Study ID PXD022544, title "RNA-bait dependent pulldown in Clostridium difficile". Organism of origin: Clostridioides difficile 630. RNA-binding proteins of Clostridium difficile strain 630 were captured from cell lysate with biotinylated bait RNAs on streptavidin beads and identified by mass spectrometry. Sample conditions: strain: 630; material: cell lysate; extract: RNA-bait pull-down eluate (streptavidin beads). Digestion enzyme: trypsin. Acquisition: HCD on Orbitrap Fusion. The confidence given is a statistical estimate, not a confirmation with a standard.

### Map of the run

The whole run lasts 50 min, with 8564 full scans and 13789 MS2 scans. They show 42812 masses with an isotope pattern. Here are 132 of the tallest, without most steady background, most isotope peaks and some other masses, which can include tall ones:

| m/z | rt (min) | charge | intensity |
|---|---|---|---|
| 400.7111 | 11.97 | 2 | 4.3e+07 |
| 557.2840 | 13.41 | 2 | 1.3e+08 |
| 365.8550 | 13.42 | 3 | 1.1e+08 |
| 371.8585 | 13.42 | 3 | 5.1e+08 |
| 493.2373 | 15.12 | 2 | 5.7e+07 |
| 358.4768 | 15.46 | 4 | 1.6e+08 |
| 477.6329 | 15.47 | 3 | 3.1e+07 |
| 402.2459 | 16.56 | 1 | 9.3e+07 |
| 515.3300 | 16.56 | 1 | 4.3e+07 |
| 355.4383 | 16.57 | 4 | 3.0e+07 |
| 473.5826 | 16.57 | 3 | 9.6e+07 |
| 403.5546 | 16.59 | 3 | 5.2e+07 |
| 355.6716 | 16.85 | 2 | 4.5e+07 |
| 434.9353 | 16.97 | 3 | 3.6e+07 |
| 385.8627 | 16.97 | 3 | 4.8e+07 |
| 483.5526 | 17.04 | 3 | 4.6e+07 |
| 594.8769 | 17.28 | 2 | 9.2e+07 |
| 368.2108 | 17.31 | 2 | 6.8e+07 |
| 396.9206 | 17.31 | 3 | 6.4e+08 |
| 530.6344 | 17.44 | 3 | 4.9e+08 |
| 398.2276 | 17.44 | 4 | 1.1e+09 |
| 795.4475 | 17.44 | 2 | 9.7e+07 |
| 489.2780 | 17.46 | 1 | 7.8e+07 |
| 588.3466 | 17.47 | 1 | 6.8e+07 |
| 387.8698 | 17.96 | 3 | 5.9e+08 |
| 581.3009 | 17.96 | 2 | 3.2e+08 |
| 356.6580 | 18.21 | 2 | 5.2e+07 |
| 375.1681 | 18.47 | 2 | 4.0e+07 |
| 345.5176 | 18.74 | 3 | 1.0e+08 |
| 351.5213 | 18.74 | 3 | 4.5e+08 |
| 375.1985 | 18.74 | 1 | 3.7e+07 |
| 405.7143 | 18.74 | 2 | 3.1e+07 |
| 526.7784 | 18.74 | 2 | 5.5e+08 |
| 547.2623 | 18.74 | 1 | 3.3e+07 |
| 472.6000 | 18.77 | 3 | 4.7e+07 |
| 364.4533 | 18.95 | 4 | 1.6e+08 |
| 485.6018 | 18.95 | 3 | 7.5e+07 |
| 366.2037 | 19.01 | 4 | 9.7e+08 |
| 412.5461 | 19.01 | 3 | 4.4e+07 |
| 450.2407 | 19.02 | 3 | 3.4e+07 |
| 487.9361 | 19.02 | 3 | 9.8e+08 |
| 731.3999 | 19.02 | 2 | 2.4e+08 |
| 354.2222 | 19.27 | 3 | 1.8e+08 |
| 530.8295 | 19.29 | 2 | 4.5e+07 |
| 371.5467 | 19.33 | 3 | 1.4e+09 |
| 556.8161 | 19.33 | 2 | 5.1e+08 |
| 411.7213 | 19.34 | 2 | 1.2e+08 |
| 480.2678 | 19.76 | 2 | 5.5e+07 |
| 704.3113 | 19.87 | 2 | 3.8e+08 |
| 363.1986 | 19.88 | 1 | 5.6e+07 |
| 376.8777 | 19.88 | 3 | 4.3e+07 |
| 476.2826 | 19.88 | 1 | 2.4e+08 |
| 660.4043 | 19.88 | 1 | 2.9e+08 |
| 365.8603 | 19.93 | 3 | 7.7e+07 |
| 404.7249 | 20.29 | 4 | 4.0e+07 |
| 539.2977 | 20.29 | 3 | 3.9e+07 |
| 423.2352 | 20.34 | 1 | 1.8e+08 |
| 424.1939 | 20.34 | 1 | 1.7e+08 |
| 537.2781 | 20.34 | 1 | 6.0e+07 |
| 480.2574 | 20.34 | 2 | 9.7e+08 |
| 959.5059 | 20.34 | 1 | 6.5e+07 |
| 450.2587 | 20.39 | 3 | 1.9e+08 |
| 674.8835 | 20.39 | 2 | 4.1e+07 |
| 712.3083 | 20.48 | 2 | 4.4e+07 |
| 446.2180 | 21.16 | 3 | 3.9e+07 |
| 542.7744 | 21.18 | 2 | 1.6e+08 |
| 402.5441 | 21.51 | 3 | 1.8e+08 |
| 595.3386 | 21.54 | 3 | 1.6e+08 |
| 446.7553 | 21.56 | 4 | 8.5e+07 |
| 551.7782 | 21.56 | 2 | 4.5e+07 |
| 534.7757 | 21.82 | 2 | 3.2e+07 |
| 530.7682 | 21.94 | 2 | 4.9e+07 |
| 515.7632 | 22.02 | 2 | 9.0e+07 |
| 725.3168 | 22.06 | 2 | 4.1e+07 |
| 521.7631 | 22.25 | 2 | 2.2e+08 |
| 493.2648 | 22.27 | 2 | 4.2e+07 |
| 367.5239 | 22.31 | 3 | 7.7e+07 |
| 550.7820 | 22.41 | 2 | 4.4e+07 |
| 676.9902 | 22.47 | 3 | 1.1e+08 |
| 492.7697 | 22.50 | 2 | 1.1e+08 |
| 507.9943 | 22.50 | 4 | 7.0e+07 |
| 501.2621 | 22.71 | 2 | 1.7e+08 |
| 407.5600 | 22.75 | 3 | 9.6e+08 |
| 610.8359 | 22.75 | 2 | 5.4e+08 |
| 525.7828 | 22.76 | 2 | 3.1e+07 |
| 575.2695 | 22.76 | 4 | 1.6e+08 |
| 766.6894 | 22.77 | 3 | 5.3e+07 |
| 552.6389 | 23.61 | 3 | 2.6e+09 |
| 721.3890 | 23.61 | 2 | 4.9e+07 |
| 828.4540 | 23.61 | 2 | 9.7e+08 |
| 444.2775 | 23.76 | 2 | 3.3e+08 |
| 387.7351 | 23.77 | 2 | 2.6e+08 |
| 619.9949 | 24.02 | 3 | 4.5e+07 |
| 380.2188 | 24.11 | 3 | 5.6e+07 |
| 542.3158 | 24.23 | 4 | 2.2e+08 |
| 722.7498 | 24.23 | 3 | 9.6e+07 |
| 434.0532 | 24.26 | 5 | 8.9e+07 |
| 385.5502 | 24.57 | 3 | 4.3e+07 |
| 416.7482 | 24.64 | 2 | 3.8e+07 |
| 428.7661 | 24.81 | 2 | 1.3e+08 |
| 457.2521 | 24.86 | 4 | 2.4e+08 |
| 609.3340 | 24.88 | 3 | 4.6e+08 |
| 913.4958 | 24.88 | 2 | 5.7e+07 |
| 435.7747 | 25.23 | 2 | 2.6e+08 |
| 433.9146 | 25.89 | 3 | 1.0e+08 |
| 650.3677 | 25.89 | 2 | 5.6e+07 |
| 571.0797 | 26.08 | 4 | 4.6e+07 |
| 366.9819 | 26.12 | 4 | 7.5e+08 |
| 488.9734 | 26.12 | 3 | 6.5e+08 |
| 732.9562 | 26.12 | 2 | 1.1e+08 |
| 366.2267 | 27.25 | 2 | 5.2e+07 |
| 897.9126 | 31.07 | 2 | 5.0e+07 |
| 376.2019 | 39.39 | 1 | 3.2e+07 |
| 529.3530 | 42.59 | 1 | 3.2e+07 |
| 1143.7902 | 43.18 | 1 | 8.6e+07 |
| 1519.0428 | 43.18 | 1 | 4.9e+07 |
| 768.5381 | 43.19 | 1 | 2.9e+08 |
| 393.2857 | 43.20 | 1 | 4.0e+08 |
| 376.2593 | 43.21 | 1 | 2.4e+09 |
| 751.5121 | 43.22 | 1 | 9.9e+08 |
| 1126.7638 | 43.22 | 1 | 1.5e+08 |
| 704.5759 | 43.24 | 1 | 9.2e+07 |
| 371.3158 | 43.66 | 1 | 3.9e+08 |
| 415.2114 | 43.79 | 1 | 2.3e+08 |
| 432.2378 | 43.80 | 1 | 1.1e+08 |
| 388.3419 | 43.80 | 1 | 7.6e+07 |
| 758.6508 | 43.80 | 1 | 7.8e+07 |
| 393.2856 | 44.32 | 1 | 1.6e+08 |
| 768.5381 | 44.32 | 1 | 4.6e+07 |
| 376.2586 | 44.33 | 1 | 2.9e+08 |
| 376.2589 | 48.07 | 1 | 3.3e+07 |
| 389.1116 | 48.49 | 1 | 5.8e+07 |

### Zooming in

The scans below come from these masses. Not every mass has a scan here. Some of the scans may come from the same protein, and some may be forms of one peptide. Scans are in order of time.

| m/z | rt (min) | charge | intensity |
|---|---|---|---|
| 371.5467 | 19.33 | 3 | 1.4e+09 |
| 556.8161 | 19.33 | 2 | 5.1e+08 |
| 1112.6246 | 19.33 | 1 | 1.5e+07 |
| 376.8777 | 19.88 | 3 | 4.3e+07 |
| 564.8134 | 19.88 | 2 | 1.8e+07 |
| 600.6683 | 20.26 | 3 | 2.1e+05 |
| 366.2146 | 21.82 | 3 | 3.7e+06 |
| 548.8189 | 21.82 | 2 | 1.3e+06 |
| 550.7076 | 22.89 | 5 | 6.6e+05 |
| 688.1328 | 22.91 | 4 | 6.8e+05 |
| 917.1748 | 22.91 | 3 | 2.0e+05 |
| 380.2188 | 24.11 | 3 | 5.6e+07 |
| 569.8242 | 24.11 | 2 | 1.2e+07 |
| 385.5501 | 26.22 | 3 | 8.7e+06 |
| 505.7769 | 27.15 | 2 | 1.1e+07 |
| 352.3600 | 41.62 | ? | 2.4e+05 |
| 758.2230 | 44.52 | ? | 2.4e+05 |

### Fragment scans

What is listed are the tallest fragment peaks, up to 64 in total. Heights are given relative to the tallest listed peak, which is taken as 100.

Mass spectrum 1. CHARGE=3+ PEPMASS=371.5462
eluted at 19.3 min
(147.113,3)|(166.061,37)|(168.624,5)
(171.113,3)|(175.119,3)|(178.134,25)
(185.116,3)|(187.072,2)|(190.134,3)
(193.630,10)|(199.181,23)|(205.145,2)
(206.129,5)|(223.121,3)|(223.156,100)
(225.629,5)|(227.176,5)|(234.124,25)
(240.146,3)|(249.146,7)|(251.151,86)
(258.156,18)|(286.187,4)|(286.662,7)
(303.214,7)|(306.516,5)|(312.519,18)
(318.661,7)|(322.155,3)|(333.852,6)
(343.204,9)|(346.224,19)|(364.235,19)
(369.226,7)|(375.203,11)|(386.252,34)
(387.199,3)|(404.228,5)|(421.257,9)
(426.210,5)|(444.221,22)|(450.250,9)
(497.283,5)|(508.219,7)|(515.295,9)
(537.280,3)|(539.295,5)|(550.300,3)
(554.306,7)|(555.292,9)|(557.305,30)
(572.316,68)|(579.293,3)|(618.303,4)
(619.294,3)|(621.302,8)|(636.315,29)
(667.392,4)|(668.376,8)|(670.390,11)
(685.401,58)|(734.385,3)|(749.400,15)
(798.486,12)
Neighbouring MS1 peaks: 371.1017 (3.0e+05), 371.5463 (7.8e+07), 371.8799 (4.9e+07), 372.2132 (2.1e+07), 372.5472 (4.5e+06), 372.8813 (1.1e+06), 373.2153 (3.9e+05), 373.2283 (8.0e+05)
Candidate: IHILGEM[Oxidation]RK
Match confidence: firm
Labelled peaks: a2 at 223.156 | b2 at 251.151 | y5-CH4SO at 572.316 | y6-CH4SO at 685.401 | y3-CH4SO at 386.252 | y5 at 636.315 | b3 at 364.235 | b3-H2O at 346.224 | y6 at 749.400 | y7-CH4SO at 798.486 | y6²⁺ at 375.203 | y3-CH4SO²⁺ at 193.630 | y3 at 450.250 | y4-CH4SO at 515.295 | y6-CH4SO²⁺ at 343.204 | HILG internal at 421.257 | y5-CH4SO²⁺ at 286.662 | y5²⁺ at 318.661 | y2 at 303.214 | y8³⁺ at 333.852 | y3²⁺ at 225.629 | y2-NH3 at 286.187 | y5-H2O at 618.303 | y4 at 579.293 | y1 at 147.113

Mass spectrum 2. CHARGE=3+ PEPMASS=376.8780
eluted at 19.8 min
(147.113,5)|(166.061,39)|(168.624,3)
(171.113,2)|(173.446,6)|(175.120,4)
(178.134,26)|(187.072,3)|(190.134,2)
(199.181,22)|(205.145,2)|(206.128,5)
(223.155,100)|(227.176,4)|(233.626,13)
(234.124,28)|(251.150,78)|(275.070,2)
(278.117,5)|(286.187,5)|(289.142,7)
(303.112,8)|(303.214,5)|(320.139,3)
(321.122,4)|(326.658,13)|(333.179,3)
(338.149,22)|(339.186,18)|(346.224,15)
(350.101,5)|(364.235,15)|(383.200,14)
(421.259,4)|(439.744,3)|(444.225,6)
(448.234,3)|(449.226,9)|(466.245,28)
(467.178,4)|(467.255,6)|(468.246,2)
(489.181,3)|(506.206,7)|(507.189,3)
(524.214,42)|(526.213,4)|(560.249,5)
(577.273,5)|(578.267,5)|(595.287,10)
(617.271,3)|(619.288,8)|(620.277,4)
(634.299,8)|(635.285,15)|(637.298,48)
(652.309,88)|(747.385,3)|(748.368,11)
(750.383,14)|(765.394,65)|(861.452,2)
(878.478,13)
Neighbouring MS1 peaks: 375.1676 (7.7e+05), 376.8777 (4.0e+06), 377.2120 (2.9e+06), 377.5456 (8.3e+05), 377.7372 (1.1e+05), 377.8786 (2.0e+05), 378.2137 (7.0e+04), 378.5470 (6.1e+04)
Against scan 1, the neutral mass is about 16.00 Da heavier. Recurring here: that scan's b2, b3, y1 and y2. Shifted by that mass, divided by the ion's charge: that scan's y3 to 466.245, y3²⁺ to 233.626, y4 to 595.287, y5 to 652.309, y5²⁺ to 326.658.
Candidate: IHILGEM[Dioxidation]RK
Match confidence: good
Labelled peaks: a2 at 223.155 | y5 at 652.309 | b2 at 251.150 | y6 at 765.394 | y3 at 466.245 | IL-CO internal at 199.181 | y8³⁺ at 339.186 | b3-H2O at 346.224 | b3 at 364.235 | y5-NH3 at 635.285 | y6²⁺ at 383.200 | y5²⁺ at 326.658 | y7 at 878.478 | y3²⁺ at 233.626 | y6-NH3 at 748.368 | y4 at 595.287 | y5-H2O at 634.299 | y4-H2O²⁺ at 289.142 | GEM[Dioxidation]R internal at 506.206 | y2 at 303.214 | GEM[Dioxidation] internal at 350.101 | y2-NH3 at 286.187 | y4-H2O at 577.273 | y4-NH3 at 578.267 | y1 at 147.113 | HILG internal at 421.259 | IL internal at 227.176 | y6-H2O at 747.385 | y7²⁺ at 439.744 | GE internal at 187.072 | M[Dioxidation]R internal at 320.139 | y3-H2O at 448.234 | LG internal at 171.113 | y7-NH3 at 861.452

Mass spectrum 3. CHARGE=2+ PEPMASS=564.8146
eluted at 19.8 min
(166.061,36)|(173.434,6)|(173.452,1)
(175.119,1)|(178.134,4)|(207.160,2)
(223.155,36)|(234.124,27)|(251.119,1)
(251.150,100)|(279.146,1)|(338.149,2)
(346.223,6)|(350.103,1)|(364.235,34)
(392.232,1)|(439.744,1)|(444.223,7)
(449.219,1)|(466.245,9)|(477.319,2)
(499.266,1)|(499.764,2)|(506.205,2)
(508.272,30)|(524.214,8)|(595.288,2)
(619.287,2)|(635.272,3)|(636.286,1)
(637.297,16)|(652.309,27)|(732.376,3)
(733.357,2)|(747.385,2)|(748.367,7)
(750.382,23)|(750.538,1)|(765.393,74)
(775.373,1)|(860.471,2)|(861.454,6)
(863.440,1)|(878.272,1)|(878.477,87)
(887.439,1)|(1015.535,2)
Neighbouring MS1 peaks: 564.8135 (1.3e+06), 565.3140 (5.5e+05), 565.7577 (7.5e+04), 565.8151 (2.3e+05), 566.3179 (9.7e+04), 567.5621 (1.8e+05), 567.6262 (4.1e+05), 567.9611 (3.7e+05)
Same neutral mass as scan 2, in a different charge state and at about the same time. The peaks in common include that scan's b2, b3, y3, y4, y5, y6, y7 and y7²⁺.
Candidate: IHILGEM[Dioxidation]RK
Match confidence: good
Labelled peaks: b2 at 251.150 | y7 at 878.477 | y6 at 765.393 | a2 at 223.155 | b3 at 364.235 | y8²⁺ at 508.272 | y5 at 652.309 | y3 at 466.245 | y6-NH3 at 748.367 | y7-NH3 at 861.454 | b3-H2O at 346.223 | y8 at 1015.535 | y4 at 595.288 | y7-H2O at 860.471 | b4 at 477.319 | GEM[Dioxidation]R internal at 506.205 | y6-H2O at 747.385 | y7²⁺ at 439.744 | GEM[Dioxidation] internal at 350.103 | y3-NH3 at 449.219 | y8-H2O²⁺ at 499.266

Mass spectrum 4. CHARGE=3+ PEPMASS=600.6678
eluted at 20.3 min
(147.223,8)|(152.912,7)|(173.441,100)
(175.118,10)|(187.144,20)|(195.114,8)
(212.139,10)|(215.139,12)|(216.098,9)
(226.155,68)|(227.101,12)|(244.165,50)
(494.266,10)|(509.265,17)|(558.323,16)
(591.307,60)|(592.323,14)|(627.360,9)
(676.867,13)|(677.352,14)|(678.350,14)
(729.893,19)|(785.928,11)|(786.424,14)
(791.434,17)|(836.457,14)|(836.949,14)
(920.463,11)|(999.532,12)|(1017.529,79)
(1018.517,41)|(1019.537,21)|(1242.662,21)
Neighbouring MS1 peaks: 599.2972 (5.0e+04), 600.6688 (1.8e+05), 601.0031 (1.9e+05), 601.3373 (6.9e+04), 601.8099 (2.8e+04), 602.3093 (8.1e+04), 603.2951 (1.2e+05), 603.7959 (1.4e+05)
Candidate: KTISQPKPELSP[Oxidation]YAPK
Match confidence: fair
Labelled peaks: y9 at 1017.529 | y2-H2O at 226.155 | y5 at 591.307 | y2 at 244.165 | y11 at 1242.662 | TI-CO internal at 187.144 | y9²⁺ at 509.265 | y7 at 791.434 | b5 at 558.323 | y15²⁺ at 836.457 | y6 at 678.350 | y12-NH3²⁺ at 677.352 | y14²⁺ iso1 at 786.424 | y12-H2O²⁺ at 676.867 | PE internal at 227.101 | TI internal at 215.139 | y9-H2O at 999.532 | y8 at 920.463 | y14²⁺ at 785.928 | b2-H2O at 212.139 | SQ internal at 216.098

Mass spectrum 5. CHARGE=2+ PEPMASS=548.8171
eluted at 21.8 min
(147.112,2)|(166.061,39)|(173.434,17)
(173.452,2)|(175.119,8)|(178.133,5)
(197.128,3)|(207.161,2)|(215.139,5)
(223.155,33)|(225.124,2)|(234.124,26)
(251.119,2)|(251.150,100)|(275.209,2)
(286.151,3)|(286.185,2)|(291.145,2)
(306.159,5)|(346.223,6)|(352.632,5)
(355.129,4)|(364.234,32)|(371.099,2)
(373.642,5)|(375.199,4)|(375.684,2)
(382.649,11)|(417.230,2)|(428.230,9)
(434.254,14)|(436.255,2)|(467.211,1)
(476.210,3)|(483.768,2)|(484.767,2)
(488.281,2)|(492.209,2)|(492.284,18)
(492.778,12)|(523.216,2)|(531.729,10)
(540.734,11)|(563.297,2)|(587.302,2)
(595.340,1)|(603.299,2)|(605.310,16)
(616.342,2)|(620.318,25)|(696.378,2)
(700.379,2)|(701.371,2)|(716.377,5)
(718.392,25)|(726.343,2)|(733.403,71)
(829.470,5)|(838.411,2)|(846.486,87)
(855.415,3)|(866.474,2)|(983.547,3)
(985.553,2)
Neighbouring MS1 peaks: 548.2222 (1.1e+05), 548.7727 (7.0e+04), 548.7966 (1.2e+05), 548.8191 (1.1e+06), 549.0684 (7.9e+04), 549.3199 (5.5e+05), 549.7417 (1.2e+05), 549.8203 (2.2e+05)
Relative to scan 1, the neutral mass is about 16.00 Da lighter. Shared peaks include that scan's b2, b3 and y1. Shifted by that mass: scan 1's y3 to 434.254, y4 to 563.297, y5 to 620.318, y6 to 733.403.
Candidate: IHILGEMRK
Match confidence: firm
Labelled peaks: b2 at 251.150 | y7 at 846.486 | y6 at 733.403 | a2 at 223.155 | b3 at 364.234 | y5 at 620.318 | y3 at 434.254 | b3-H2O at 346.223 | y6-NH3 at 716.377 | y8 at 983.547 | y4 at 563.297 | y1 at 147.112 | y8-NH3²⁺ at 483.768 | y3-NH3 at 417.230 | y2-NH3 at 286.185

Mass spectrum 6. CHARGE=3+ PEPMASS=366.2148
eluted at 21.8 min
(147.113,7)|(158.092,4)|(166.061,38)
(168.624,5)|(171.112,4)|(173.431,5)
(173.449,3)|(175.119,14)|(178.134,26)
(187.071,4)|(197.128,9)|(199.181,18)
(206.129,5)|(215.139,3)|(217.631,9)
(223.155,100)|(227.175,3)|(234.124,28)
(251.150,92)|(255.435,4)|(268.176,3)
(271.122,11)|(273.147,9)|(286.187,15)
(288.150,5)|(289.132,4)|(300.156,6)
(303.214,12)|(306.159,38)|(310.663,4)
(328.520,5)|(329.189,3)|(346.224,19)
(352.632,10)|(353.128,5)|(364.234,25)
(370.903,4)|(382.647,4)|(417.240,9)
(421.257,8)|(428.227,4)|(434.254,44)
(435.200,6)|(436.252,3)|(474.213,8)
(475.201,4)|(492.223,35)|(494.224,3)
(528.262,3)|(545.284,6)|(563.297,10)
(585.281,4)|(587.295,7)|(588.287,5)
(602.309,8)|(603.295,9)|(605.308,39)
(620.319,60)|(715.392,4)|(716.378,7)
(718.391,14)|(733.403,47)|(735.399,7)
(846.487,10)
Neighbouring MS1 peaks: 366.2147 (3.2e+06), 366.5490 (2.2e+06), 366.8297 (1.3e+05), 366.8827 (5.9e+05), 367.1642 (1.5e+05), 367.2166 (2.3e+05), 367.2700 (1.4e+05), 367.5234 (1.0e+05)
The same neutral mass as scan 5, at another charge and at about the same time. The peaks in common include scan 5's b2, b3, y1, y3, y4, y5, y6 and y7.
Candidate: IHILGEMRK
Match confidence: firm
Labelled peaks: a2 at 223.155 | b2 at 251.150 | y5 at 620.319 | y6 at 733.403 | y3 at 434.254 | b3 at 364.234 | b3-H2O at 346.224 | IL-CO internal at 199.181 | y2-NH3 at 286.187 | y2 at 303.214 | y4 at 563.297 | y7 at 846.487 | y4-H2O²⁺ at 273.147 | y5-NH3 at 603.295 | y3²⁺ at 217.631 | y5-H2O at 602.309 | HILG internal at 421.257 | GEMR internal at 474.213 | y6-NH3 at 716.378 | y1 at 147.113 | LGE internal at 300.156 | y4-H2O at 545.284 | y8³⁺ at 328.520 | MR internal at 288.150 | y5²⁺ at 310.663 | GE internal at 187.071 | y6-H2O at 715.392 | LG internal at 171.112 | IL internal at 227.175

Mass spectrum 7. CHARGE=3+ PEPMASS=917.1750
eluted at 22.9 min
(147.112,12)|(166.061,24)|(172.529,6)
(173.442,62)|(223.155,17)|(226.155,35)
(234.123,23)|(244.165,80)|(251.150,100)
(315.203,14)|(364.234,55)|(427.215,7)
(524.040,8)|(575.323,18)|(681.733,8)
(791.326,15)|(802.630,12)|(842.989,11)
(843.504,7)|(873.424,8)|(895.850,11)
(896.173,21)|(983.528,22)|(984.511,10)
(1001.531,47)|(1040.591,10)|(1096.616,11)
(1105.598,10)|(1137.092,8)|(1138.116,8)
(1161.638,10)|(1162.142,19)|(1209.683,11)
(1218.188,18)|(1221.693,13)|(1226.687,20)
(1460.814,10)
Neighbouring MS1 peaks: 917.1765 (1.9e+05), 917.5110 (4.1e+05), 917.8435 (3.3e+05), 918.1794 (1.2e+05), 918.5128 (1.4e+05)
Relative to scan 1, the neutral mass is about 1636.89 Da heavier. Recurring here: scan 1's b2, b3 and y1. Moved by the same mass, divided by the ion's charge: scan 1's y5²⁺ to 1137.092 (y20²⁺ here).
Candidate: IHILGEM[Oxidation]RKTISQPKPELSPYAPK
Match confidence: good
Labelled peaks: b2 at 251.150 | y2 at 244.165 | b3 at 364.234 | y9 at 1001.531 | y2-H2O at 226.155 | y9-H2O at 983.528 | y11 at 1226.687 | y5 at 575.323 | a2 at 223.155 | y3 at 315.203 | y1 at 147.112 | y9-NH3 at 984.511 | y20²⁺ at 1137.092

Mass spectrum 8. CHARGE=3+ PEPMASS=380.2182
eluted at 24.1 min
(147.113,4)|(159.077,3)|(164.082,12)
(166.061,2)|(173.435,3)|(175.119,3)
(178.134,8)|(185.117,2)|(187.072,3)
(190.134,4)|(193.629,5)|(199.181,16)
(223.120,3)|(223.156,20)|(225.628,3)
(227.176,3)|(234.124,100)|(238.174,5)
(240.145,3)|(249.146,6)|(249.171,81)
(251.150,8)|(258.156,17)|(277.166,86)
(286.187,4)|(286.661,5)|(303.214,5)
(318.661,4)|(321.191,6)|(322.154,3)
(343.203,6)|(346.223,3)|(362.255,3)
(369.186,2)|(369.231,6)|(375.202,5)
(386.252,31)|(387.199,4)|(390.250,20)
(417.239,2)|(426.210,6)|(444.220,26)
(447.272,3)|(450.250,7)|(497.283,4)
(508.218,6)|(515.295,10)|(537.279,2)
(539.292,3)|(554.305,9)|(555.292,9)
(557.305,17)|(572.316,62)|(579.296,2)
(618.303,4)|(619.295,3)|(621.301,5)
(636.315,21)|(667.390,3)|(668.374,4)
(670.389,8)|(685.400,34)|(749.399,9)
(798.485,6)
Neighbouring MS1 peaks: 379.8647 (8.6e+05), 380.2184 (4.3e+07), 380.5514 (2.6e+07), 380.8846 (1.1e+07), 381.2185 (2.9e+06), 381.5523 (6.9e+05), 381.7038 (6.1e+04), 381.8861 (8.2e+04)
Relative to scan 1, this peptide measures about 26.02 Da heavier. Shared peaks include that scan's y2, y3, y3²⁺, y4, y5, y5²⁺, y6 and y6²⁺. Shifted by that mass: scan 1's b2 to 277.166, b3 to 390.250.
Candidate: [Delta:H(2)C(2)]-IHILGEM[Oxidation]RK
Match confidence: good
Labelled peaks: b2 at 277.166 | a2 at 249.171 | y5-CH4SO at 572.316 | y6-CH4SO at 685.400 | y3-CH4SO at 386.252 | y5 at 636.315 | b3 at 390.250 | y4-CH4SO at 515.295 | y6 at 749.399 | y3 at 450.250 | y7-CH4SO at 798.485 | y6-CH4SO²⁺ at 343.203 | y3-CH4SO²⁺ at 193.629 | y2 at 303.214 | y6²⁺ at 375.202 | y5-CH4SO²⁺ at 286.661 | y5²⁺ at 318.661 | y2-NH3 at 286.187 | y5-H2O at 618.303 | y1 at 147.113 | y3²⁺ at 225.628 | a3 at 362.255 | y4 at 579.296

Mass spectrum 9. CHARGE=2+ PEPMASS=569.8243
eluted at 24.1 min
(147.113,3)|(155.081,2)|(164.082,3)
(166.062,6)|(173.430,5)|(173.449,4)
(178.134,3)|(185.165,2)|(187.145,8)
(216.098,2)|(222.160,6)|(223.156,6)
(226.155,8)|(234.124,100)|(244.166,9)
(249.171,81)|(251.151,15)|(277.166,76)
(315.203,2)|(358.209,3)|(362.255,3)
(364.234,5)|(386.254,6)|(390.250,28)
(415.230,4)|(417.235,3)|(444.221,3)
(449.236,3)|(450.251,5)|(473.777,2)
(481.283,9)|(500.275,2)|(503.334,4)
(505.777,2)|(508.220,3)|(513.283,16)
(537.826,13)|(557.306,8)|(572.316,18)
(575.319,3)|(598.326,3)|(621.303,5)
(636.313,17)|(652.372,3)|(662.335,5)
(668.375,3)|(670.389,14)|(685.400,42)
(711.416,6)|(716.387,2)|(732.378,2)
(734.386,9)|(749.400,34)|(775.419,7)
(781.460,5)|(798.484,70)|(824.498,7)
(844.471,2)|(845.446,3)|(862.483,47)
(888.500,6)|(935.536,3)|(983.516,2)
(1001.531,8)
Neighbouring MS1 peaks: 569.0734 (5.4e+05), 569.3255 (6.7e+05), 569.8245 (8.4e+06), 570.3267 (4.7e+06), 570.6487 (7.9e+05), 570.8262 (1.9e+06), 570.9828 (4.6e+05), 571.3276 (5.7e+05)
Same neutral mass as scan 8, in a different charge state and at about the same time. Recurring here: that scan's b2, b3, y1, y3, y5 and y6.
Candidate: [Delta:H(2)C(2)]-IHILGEM[Oxidation]RK
Match confidence: fair
Labelled peaks: a2 at 249.171 | b2 at 277.166 | y7-CH4SO at 798.484 | y7 at 862.483 | y6-CH4SO at 685.400 | y6 at 749.400 | b3 at 390.250 | y5-CH4SO at 572.316 | y5 at 636.313 | parent-CH4SO²⁺ at 537.826 | y3-CH4SO at 386.254 | HIL internal at 364.234 | y3 at 450.251 | b4 at 503.334 | y1 at 147.113 | a3 at 362.255 | y6-NH3 at 732.378 | y8²⁺ at 500.275 | y7-H2O at 844.471

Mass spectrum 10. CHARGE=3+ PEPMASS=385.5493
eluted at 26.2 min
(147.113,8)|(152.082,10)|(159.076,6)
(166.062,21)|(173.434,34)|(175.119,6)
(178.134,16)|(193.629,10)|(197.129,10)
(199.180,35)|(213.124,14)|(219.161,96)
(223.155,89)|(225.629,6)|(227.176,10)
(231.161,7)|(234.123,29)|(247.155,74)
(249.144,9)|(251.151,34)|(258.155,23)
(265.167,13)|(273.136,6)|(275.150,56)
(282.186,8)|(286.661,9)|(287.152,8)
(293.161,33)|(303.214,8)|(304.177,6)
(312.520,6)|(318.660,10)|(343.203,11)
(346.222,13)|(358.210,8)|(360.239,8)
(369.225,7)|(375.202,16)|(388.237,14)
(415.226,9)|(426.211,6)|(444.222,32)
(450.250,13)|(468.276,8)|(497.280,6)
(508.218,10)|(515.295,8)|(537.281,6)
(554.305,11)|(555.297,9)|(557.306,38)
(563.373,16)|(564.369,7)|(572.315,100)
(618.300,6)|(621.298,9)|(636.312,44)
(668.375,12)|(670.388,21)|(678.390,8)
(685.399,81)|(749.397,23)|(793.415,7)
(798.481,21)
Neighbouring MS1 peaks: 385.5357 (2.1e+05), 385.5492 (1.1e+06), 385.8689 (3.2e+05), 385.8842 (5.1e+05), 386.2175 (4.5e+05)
Candidate: [Acetyl]-IHILGEM[Oxidation]RK
Match confidence: tentative
Labelled peaks: y5-CH4SO at 572.315 | y6-CH4SO at 685.399 | b2-H2O at 275.150 | y5 at 636.312 | b2 at 293.161 | y6 at 749.397 | y7-CH4SO at 798.481 | y6²⁺ at 375.202 | b3-H2O at 388.237 | a2 at 265.167 | y3 at 450.250 | y6-CH4SO²⁺ at 343.203 | y3-CH4SO²⁺ at 193.629 | y5²⁺ at 318.660 | y5-CH4SO²⁺ at 286.661 | y1 at 147.113 | y4-CH4SO at 515.295 | y2 at 303.214 | y5-H2O at 618.300 | y3²⁺ at 225.629

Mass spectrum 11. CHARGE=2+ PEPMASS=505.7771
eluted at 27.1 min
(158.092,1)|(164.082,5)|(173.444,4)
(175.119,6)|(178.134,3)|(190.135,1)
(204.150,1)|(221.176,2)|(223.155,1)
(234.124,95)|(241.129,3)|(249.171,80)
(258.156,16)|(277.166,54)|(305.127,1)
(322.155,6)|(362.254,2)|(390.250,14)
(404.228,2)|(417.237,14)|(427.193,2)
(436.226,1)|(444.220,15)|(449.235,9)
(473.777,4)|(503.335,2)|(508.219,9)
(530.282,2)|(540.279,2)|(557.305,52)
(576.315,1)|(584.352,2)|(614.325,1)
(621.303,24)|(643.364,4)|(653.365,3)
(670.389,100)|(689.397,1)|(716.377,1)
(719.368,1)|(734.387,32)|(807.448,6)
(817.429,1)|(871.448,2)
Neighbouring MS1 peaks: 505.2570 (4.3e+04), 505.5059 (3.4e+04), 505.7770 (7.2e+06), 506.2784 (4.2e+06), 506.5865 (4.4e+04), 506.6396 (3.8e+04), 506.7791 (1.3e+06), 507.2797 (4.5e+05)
Against scan 8, the neutral mass is about 128.09 Da lighter. The peaks in common include scan 8's b2 and b3. Shifted by that mass: that scan's y2 to 175.119 (y1 here), y3 to 322.155 (y2 here), y5 to 508.219 (y4 here), y6 to 621.303 (y5 here).
Candidate: [Delta:H(2)C(2)]-IHILGEM[Oxidation]R
Match confidence: good
Labelled peaks: y6-CH4SO at 670.389 | a2 at 249.171 | b2 at 277.166 | y5-CH4SO at 557.305 | y6 at 734.387 | y5 at 621.303 | y2-CH4SO at 258.156 | y4-CH4SO at 444.220 | b3 at 390.250 | y4 at 508.219 | y2 at 322.155 | y1 at 175.119 | y7-CH4SO at 807.448 | parent-CH4SO²⁺ at 473.777 | y7 at 871.448 | b4 at 503.335 | y7-CH4SO²⁺ at 404.228 | a3 at 362.254 | y1-NH3 at 158.092 | y2-NH3 at 305.127 | y6-H2O at 716.377 | y7²⁺ at 436.226 | b6 at 689.397

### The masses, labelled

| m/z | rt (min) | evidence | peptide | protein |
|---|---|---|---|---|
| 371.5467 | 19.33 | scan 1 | IHILGEM[Oxidation]RK | pnp |
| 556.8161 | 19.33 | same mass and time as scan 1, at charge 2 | IHILGEM[Oxidation]RK | pnp |
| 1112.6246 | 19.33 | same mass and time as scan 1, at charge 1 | IHILGEM[Oxidation]RK | pnp |
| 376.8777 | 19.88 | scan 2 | IHILGEM[Dioxidation]RK | pnp |
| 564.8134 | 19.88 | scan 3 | IHILGEM[Dioxidation]RK | pnp |
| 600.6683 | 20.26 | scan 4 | KTISQPKPELSP[Oxidation]YAPK (uncertain) | pnp, if the peptide is right |
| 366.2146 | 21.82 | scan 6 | IHILGEMRK | pnp |
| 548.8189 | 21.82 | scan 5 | IHILGEMRK | pnp |
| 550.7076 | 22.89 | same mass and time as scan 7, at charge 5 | IHILGEM[Oxidation]RKTISQPKPELSPYAPK | pnp |
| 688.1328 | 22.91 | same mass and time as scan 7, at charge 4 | IHILGEM[Oxidation]RKTISQPKPELSPYAPK | pnp |
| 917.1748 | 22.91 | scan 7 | IHILGEM[Oxidation]RKTISQPKPELSPYAPK | pnp |
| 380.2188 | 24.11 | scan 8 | [Delta:H(2)C(2)]-IHILGEM[Oxidation]RK | pnp |
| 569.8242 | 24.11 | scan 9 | [Delta:H(2)C(2)]-IHILGEM[Oxidation]RK (uncertain) | pnp, if the peptide is right |
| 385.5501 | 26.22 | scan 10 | [Acetyl]-IHILGEM[Oxidation]RK (only a guess) | pnp, if the peptide is right |
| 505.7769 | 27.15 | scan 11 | [Delta:H(2)C(2)]-IHILGEM[Oxidation]R | pnp |
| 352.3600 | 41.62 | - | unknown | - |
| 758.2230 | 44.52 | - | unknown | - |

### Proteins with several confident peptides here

- Scans 1, 2, 3, 5, 6, 7, 8 and 11: 3 peptides of Polyribonucleotide nucleotidyltransferase (pnp, Q18BI4). These scans cover residues 533-556 of its 703 residues. Scans 4, 9 and 10 may belong here too.